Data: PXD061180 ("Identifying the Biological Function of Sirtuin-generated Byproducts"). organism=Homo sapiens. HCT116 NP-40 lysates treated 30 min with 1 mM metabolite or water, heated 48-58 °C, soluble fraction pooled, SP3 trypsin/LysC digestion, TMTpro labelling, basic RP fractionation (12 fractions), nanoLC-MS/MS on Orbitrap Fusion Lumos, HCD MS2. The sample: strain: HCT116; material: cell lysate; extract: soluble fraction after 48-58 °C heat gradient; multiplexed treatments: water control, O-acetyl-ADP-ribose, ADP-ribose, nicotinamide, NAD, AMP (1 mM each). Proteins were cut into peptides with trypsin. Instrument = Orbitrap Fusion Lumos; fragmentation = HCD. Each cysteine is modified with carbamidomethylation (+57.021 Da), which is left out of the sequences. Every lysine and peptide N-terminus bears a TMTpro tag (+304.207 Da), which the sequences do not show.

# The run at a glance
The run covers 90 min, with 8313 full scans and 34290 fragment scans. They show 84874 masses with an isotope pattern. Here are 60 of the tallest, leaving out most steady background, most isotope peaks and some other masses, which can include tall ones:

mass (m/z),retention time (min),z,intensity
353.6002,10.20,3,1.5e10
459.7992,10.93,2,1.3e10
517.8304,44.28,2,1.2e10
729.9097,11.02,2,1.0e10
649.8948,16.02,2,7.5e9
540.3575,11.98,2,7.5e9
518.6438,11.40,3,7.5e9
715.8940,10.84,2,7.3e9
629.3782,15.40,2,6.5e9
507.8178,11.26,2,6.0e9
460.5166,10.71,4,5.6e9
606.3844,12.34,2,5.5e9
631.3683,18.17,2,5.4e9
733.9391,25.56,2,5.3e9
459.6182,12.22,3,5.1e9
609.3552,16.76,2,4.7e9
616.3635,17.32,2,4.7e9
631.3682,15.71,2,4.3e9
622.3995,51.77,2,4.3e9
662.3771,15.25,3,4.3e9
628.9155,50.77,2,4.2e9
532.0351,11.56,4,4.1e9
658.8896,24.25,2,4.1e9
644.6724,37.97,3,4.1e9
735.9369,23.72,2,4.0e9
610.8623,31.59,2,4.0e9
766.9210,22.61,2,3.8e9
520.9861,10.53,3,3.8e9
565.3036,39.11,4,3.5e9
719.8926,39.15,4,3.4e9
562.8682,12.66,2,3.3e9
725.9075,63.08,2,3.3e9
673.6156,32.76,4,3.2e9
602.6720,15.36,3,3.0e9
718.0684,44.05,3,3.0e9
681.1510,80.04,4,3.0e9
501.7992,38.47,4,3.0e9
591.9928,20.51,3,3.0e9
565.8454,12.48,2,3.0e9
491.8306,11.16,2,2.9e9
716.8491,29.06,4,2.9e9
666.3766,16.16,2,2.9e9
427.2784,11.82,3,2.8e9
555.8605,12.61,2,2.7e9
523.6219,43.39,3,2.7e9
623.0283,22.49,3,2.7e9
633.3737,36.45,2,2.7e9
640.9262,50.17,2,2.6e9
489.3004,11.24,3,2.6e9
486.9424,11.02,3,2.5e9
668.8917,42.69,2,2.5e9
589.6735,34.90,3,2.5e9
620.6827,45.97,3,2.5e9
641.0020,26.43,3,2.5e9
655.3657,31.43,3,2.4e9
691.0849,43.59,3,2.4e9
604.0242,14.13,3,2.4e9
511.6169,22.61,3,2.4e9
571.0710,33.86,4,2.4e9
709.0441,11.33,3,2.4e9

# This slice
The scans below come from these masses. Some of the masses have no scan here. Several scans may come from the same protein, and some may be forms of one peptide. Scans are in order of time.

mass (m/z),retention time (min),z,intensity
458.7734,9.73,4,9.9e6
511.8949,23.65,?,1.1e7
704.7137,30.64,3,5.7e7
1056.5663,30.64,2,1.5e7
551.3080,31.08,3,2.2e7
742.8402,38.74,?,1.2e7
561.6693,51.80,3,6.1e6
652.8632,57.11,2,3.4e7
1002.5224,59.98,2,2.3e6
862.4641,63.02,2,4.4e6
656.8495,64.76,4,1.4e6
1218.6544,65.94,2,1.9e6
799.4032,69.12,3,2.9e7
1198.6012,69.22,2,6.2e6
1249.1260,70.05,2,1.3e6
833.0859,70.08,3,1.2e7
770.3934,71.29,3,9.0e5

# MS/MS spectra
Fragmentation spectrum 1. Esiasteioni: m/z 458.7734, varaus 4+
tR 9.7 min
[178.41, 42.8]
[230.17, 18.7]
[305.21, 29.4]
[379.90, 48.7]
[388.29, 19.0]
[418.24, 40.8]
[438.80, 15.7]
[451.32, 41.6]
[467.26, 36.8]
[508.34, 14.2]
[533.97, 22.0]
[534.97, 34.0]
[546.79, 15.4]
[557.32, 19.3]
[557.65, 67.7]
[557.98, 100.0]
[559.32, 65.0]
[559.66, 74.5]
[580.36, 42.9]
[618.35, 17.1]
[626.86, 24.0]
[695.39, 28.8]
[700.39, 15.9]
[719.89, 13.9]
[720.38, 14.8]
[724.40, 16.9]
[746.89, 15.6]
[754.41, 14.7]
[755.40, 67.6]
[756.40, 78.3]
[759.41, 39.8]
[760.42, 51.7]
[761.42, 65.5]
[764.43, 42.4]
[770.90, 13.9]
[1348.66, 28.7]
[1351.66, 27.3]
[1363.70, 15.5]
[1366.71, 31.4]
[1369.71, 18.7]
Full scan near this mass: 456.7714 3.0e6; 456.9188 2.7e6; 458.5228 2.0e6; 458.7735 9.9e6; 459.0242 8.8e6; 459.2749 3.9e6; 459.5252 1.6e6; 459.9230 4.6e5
Top hit: KREDDEK - low
Source protein: Unconventional myosin-VI (MYO6, Q9UM54), if the peptide is right
Ions assigned: {"451.32": "y1", "580.36": "y2", "695.39": "y3", "379.90": "b4^3", "626.86": "b5^2", "418.24": "b5^3", "438.80": "b2-NH3^2", "618.35": "b5-NH3^2", "305.21": "tag ion"}

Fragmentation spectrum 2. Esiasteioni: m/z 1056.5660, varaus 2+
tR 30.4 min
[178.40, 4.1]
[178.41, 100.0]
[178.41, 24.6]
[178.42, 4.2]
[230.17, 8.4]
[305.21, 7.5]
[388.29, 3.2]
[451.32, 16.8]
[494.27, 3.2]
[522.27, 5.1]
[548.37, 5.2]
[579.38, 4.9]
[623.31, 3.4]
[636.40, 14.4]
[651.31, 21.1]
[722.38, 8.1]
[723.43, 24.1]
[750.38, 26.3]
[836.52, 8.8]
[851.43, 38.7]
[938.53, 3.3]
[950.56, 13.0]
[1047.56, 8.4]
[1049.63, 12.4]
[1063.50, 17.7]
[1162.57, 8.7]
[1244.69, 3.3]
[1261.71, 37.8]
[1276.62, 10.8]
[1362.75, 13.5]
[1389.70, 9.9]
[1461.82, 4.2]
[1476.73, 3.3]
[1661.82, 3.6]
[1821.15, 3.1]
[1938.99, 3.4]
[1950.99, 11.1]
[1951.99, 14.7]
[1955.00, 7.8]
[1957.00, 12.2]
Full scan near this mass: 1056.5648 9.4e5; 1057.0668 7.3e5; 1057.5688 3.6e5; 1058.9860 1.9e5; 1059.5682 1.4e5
Top hit: GCEVTPDVNISGQK - high
Source protein: Fermitin family homolog 2 (FERMT2, Q96AC1)
Ions assigned: {"451.32": "y1", "579.38": "y2", "636.40": "y3", "723.43": "y4", "836.52": "y5", "950.56": "y6", "1049.63": "y7", "1261.71": "y9", "1362.75": "y10", "1461.82": "y11", "522.27": "b2", "651.31": "b3", "750.38": "b4", "851.43": "b5", "1063.50": "b7", "1162.57": "b8", "1276.62": "b9", "1389.70": "b10", "1476.73": "b11", "1661.82": "b13", "1244.69": "y9-NH3", "494.27": "a2", "623.31": "a3", "722.38": "a4", "1047.56": "precursor-H2O^2", "305.21": "tag ion"}

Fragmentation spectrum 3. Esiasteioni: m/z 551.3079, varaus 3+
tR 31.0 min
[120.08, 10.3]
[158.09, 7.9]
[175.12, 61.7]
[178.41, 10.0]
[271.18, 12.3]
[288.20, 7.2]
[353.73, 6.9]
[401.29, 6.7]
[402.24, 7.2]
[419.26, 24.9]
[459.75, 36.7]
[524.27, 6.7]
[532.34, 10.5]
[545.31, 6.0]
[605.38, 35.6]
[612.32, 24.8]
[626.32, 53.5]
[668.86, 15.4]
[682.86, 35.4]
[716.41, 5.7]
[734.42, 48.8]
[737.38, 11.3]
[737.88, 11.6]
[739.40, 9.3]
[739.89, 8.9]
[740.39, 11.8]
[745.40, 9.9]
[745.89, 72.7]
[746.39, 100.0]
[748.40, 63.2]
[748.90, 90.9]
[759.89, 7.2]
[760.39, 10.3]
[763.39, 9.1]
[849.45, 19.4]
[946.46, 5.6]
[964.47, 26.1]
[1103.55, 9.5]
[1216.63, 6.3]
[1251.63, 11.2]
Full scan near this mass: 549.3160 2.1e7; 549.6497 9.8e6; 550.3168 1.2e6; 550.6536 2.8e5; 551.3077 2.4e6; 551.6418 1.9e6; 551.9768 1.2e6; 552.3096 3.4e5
Top hit: NIRDDEGFIIR - high
Source protein: Unconventional myosin-VI (MYO6, Q9UM54)
Ions assigned: {"175.12": "y1", "288.20": "y2", "401.29": "y3", "605.38": "y5", "734.42": "y6", "849.45": "y7", "964.47": "y8", "419.26": "b1", "532.34": "b2", "402.24": "b4^2", "459.75": "b5^2", "524.27": "b6^2", "1251.63": "b8", "626.32": "b8^2", "682.86": "b9^2", "739.40": "b10^2", "158.09": "y1-NH3", "271.18": "y2-NH3", "716.41": "y6-H2O", "946.46": "y8-H2O", "1103.55": "y9-NH3", "1216.63": "y10-NH3", "545.31": "precursor-H2O^3", "120.08": "immonium F"}

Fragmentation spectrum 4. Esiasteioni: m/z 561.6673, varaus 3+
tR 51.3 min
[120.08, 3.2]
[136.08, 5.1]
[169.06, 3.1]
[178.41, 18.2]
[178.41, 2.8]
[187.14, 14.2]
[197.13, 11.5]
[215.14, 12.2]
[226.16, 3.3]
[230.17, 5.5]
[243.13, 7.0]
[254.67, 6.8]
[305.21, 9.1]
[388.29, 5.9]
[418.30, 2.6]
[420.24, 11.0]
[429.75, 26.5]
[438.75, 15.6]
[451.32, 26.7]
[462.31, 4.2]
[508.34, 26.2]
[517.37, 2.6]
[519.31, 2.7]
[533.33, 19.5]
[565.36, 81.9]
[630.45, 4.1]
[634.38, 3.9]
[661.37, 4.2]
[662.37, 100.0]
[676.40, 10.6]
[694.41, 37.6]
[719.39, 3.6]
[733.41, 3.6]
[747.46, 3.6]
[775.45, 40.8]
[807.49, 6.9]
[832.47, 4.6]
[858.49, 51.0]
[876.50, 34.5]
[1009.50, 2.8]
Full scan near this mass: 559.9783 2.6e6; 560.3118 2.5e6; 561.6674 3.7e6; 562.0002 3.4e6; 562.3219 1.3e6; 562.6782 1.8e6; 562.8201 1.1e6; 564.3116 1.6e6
Top hit: DLEITLEGGK - high
Source protein: Fermitin family homolog 2 (FERMT2, Q96AC1)
Ions assigned: {"451.32": "y1", "226.16": "y1^2", "508.34": "y2", "254.67": "y2^2", "565.36": "y3", "694.41": "y4", "807.49": "y5", "420.24": "b1", "533.33": "b2", "662.37": "b3", "775.45": "b4", "876.50": "b5", "676.40": "y4-H2O", "858.49": "b5-H2O", "634.38": "a3", "747.46": "a4", "187.14": "int(IT-CO)", "197.13": "int(IT-H2O)", "215.14": "int(IT)", "243.13": "int(LE)", "305.21": "tag ion"}

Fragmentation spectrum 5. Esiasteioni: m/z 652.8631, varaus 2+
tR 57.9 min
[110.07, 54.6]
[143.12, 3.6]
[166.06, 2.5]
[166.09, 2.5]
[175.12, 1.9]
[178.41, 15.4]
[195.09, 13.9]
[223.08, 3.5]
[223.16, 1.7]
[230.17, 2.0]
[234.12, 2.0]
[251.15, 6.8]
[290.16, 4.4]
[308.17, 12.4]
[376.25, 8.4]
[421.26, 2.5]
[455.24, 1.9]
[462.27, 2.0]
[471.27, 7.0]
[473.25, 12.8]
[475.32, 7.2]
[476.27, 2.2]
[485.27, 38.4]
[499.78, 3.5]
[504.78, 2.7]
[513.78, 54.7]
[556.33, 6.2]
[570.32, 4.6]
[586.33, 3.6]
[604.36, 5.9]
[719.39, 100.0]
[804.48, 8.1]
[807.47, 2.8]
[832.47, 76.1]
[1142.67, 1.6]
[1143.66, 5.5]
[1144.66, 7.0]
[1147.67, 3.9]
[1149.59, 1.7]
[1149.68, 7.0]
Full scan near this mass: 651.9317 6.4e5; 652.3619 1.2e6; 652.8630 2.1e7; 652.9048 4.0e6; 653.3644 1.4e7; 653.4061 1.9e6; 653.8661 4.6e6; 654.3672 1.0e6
Top hit: AVEDIHGLF - high
Source protein: Eukaryotic translation initiation factor 3 subunit A (EIF3A, Q14152)
Ions assigned: {"166.09": "y1", "473.25": "y4", "586.33": "y5", "376.25": "b1", "475.32": "b2", "604.36": "b3", "719.39": "b4", "832.47": "b5", "485.27": "b6^2", "513.78": "b7^2", "570.32": "b8^2", "455.24": "y4-H2O", "476.27": "b6-H2O^2", "504.78": "b7-H2O^2", "804.48": "a5", "195.09": "int(HG)", "223.16": "int(IH-CO)", "251.15": "int(IH)", "308.17": "int(IHG)", "421.26": "int(IHGL)", "110.07": "immonium H"}

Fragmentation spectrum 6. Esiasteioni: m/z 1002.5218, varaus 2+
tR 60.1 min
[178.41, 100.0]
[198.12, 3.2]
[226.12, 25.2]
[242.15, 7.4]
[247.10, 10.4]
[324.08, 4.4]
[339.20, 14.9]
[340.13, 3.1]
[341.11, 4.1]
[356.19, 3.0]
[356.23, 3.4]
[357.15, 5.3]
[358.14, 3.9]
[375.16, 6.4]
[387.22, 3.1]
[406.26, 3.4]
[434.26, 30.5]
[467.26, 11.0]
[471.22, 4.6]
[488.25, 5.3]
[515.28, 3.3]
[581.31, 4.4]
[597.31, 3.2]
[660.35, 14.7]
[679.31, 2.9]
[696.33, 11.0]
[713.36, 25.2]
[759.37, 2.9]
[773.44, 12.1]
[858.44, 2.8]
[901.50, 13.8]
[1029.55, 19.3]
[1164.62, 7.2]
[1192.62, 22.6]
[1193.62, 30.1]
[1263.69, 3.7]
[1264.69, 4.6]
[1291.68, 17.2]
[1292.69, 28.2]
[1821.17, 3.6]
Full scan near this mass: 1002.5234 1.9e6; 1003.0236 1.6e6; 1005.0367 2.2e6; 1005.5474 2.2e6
Top hit: EPELQQYVPQLQNN - high
Source protein: Eukaryotic translation initiation factor 3 subunit A (EIF3A, Q14152)
Ions assigned: {"247.10": "y2", "375.16": "y3", "488.25": "y4", "713.36": "y6", "434.26": "b1", "660.35": "b3", "773.44": "b4", "901.50": "b5", "1029.55": "b6", "1192.62": "b7", "1291.68": "b8", "357.15": "y3-H2O", "358.14": "y3-NH3", "471.22": "y4-NH3", "696.33": "y6-NH3", "406.26": "a1", "1164.62": "a7", "1263.69": "a8", "198.12": "int(PQ-CO)", "226.12": "int(PQ)", "242.15": "int(LQ)", "339.20": "int(PQL)", "356.19": "int(LQN)", "467.26": "int(PQLQ)", "581.31": "int(PQLQN)", "759.37": "int(PELQQY)", "1193.62": "b7 iso1", "1264.69": "a8 iso1"}

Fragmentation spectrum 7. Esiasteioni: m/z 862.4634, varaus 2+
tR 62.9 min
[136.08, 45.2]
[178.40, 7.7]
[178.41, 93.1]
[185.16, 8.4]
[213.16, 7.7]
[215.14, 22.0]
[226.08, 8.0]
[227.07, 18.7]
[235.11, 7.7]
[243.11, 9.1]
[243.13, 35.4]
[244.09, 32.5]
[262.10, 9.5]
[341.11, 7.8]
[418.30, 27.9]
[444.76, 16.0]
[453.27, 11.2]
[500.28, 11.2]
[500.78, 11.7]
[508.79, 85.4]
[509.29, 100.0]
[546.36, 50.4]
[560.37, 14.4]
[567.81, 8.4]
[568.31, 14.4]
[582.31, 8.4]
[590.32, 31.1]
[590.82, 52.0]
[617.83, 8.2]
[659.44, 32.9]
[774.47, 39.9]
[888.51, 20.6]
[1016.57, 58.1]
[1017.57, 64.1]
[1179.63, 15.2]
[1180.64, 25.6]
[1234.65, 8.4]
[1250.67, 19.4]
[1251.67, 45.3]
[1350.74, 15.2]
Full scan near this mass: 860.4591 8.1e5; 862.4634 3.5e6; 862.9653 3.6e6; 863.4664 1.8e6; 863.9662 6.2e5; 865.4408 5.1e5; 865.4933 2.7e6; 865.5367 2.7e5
Top hit: LQLDNQYAVLEN - high
Source protein: Protein CDV3 homolog (CDV3, Q9UKY7)
Ions assigned: {"262.10": "y2", "418.30": "b1", "546.36": "b2", "659.44": "b3", "774.47": "b4", "888.51": "b5", "1016.57": "b6", "1179.63": "b7", "1250.67": "b8", "244.09": "y2-H2O", "136.08": "immonium Y", "1017.57": "b6 iso1"}

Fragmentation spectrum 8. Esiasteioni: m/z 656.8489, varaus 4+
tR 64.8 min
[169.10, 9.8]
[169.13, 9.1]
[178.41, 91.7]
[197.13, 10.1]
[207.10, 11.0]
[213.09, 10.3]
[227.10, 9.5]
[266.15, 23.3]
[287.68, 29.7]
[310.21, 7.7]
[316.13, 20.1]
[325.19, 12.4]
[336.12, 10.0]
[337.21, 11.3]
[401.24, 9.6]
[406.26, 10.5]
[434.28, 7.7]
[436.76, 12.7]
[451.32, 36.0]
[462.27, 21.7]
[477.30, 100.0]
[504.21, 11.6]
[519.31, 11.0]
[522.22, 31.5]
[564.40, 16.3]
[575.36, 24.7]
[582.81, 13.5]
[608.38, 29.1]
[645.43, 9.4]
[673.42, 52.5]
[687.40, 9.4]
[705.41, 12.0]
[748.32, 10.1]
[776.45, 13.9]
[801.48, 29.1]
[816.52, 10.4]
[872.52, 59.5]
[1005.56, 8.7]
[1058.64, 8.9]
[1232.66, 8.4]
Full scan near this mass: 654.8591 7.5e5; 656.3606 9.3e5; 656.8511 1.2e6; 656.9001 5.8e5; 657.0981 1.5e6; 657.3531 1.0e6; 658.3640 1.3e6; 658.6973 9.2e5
Top hit: TAPVQAPPAPVIVTETPEPAM[Oxidation]TS - fairly high
Source protein: Protein CDV3 homolog (CDV3, Q9UKY7)
Ions assigned: {"207.10": "y2", "522.22": "y5", "748.32": "y7", "406.26": "b1", "477.30": "b2", "673.42": "b4", "801.48": "b5", "872.52": "b6", "336.12": "y3-H2O", "504.21": "y5-H2O", "645.43": "a4", "266.15": "int(APP)", "310.21": "int(PVI)", "316.13": "int(PAM[Oxidation])", "325.19": "int(PVQ)", "462.27": "int(PPAPV)", "575.36": "int(PPAPVI)"}

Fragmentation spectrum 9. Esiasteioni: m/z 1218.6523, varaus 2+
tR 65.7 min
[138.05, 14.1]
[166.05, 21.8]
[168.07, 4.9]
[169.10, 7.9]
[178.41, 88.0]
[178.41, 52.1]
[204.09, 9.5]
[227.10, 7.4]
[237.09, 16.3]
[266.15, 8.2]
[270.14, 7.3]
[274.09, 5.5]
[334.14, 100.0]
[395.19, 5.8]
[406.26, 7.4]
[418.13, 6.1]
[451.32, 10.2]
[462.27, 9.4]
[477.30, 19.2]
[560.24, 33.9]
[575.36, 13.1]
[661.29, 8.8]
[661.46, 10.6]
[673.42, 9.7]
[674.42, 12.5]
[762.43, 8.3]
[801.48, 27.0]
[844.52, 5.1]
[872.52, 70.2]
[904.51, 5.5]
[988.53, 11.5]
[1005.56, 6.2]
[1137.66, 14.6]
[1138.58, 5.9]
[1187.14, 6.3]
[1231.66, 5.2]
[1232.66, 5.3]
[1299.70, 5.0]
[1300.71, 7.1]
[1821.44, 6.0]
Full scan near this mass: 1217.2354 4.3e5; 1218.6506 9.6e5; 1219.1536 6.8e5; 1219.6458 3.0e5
Against scan 8, this peptide measures about 188.08 Da lighter. Shared peaks include that scan's b1, b2, b4, b5 and b6. Moved by the same mass: scan 8's y5 to 334.14 (y3 here), y7 to 560.24 (y5 here).
Top hit: TAPVQAPPAPVIVTETPEPAM[Oxidation] - high
Source protein: Protein CDV3 homolog (CDV3, Q9UKY7)
Ions assigned: {"166.05": "y1", "237.09": "y2", "334.14": "y3", "560.24": "y5", "661.29": "y6", "406.26": "b1", "477.30": "b2", "673.42": "b4", "801.48": "b5", "872.52": "b6", "1137.66": "b9", "270.14": "y3-CH4SO", "844.52": "a6", "169.10": "int(AP)", "227.10": "int(PE)", "266.15": "int(APP)", "395.19": "int(PEPA)", "462.27": "int(PPAPV)", "575.36": "int(PPAPVI)"}

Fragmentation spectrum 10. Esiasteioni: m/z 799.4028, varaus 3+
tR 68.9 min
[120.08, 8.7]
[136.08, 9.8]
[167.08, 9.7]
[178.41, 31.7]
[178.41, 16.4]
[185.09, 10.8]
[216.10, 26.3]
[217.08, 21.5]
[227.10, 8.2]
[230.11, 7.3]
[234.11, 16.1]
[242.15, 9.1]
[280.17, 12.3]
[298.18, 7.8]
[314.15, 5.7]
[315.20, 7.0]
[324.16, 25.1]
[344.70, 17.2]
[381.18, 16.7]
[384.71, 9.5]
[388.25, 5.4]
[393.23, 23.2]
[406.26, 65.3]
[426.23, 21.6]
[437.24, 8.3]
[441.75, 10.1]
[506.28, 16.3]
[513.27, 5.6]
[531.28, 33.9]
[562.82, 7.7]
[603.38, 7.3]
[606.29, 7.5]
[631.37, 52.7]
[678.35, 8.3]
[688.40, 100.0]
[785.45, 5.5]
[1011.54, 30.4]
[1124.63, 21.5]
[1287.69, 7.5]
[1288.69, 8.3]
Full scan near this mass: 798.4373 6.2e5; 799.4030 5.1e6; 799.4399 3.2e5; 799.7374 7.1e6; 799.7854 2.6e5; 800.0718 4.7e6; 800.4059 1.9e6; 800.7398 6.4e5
Top hit: TPQGPPEIYSDTQFPSLQS - high
Source protein: Protein CDV3 homolog (CDV3, Q9UKY7)
Ions assigned: {"234.11": "y2", "531.28": "y5", "678.35": "y6", "406.26": "b1", "631.37": "b3", "688.40": "b4", "785.45": "b5", "1011.54": "b7", "1124.63": "b8", "1287.69": "b9", "216.10": "y2-H2O", "217.08": "y2-NH3", "513.27": "y5-H2O", "603.38": "a3", "167.08": "int(PS-H2O)", "185.09": "int(PS)", "227.10": "int(PE)", "230.11": "int(TQ)", "242.15": "int(LQ)", "280.17": "int(PSL-H2O)", "298.18": "int(PSL)", "324.16": "int(PPE)", "381.18": "int(GPPE)", "426.23": "int(PSLQ)", "437.24": "int(PPEI)", "606.29": "int(PQGPPE)", "120.08": "immonium F", "136.08": "immonium Y", "1288.69": "b9 iso1"}

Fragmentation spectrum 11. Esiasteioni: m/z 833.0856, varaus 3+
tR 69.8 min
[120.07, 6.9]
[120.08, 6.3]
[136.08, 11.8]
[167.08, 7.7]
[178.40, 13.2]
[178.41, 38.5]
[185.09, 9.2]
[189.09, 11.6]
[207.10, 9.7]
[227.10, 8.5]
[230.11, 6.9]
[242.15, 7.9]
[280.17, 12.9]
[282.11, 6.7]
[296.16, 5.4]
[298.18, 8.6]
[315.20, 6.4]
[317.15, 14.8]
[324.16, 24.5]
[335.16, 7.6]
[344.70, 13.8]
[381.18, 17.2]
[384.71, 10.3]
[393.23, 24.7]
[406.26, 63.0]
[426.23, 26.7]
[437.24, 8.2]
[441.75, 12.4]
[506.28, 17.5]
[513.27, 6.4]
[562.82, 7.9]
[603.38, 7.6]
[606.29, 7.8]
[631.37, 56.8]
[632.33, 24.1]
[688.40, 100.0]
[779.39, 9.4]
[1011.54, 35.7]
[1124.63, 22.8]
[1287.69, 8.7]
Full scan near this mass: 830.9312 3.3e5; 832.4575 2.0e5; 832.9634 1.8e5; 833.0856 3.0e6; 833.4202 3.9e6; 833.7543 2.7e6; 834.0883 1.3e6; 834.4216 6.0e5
Compared with scan 10, this peptide measures about 101.05 Da heavier. The peaks in common include that scan's b1, b3, b4, b7, b8 and b9. Moved by the same mass: scan 10's y2 to 335.16 (y3 here), y5 to 632.33 (y6 here), y6 to 779.39 (y7 here).
Top hit: TPQGPPEIYSDTQFPSLQST - high
Source protein: Protein CDV3 homolog (CDV3, Q9UKY7)
Ions assigned: {"120.07": "y1", "207.10": "y2", "335.16": "y3", "632.33": "y6", "779.39": "y7", "406.26": "b1", "631.37": "b3", "688.40": "b4", "1011.54": "b7", "1124.63": "b8", "1287.69": "b9", "189.09": "y2-H2O", "317.15": "y3-H2O", "603.38": "a3", "167.08": "int(PS-H2O)", "185.09": "int(PS)", "227.10": "int(PE)", "230.11": "int(TQ)", "242.15": "int(LQ)", "280.17": "int(PSL-H2O)", "298.18": "int(PSL)", "324.16": "int(PPE)", "381.18": "int(GPPE)", "426.23": "int(PSLQ)", "437.24": "int(PPEI)", "513.27": "int(PSLQS)", "606.29": "int(PQGPPE)", "120.08": "immonium F", "136.08": "immonium Y"}

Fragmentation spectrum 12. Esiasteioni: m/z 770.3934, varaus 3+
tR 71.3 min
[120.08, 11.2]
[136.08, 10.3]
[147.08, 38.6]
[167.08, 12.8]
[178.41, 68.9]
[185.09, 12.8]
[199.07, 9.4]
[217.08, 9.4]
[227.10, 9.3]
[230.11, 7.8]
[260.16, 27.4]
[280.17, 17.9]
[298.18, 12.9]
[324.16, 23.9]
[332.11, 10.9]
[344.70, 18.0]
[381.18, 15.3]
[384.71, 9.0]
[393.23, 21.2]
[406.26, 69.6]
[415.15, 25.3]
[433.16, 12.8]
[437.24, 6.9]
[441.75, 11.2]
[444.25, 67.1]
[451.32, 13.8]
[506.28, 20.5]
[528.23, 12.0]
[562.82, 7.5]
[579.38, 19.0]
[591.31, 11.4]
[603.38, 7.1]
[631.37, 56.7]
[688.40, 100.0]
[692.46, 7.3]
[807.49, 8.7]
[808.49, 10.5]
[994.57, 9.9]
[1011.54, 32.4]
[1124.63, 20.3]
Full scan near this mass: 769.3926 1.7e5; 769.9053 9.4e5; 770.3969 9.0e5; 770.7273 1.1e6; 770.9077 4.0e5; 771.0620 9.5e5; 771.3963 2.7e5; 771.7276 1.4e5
Relative to scan 10, the neutral mass is about 87.03 Da lighter. Recurring here: scan 10's b1, b3, b4, b7 and b8. Moved by the same mass: scan 10's y2 to 147.08 (y1 here), y5 to 444.25 (y4 here), y6 to 591.31 (y5 here).
Top hit: TPQGPPEIYSDTQFPSLQ - high
Source protein: Protein CDV3 homolog (CDV3, Q9UKY7)
Ions assigned: {"147.08": "y1", "260.16": "y2", "444.25": "y4", "591.31": "y5", "406.26": "b1", "631.37": "b3", "688.40": "b4", "1011.54": "b7", "1124.63": "b8", "603.38": "a3", "167.08": "int(PS-H2O)", "185.09": "int(PS)", "199.07": "int(DT-H2O)", "217.08": "int(DT)", "227.10": "int(PE)", "230.11": "int(TQ)", "280.17": "int(PSL-H2O)", "298.18": "int(PSL)", "324.16": "int(PPE)", "381.18": "int(GPPE)", "437.24": "int(PPEI)", "120.08": "immonium F", "136.08": "immonium Y"}

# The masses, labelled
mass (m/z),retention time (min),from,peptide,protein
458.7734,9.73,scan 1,KREDDEK (uncertain),"MYO6, if the peptide is right"
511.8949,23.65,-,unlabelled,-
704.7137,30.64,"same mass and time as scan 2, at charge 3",GCEVTPDVNISGQK,FERMT2
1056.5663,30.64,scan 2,GCEVTPDVNISGQK,FERMT2
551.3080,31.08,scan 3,NIRDDEGFIIR,MYO6
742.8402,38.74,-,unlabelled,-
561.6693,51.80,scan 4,DLEITLEGGK,FERMT2
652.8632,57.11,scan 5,AVEDIHGLF,EIF3A
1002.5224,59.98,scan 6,EPELQQYVPQLQNN,EIF3A
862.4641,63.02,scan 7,LQLDNQYAVLEN,CDV3
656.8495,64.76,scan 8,TAPVQAPPAPVIVTETPEPAM[Oxidation]TS,CDV3
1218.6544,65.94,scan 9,TAPVQAPPAPVIVTETPEPAM[Oxidation],CDV3
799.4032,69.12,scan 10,TPQGPPEIYSDTQFPSLQS,CDV3
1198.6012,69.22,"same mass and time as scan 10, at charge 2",TPQGPPEIYSDTQFPSLQS,CDV3
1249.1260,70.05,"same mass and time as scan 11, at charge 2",TPQGPPEIYSDTQFPSLQST,CDV3
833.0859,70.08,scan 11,TPQGPPEIYSDTQFPSLQST,CDV3
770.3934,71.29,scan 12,TPQGPPEIYSDTQFPSLQ,CDV3

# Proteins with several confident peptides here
- Scans 2 and 4: 2 peptides of Fermitin family homolog 2 (FERMT2, Q96AC1). These scans cover residues 352-361 and 425-438 of its 680 residues.
- Scans 5 and 6: 2 peptides of Eukaryotic translation initiation factor 3 subunit A (EIF3A, Q14152). These scans cover residues 252-260 and 421-434 of its 1382 residues.
- Scans 7, 8, 9, 10, 11 and 12: 6 peptides of Protein CDV3 homolog (CDV3, Q9UKY7). These scans cover residues 144-166, 182-201 and 238-249 of its 258 residues.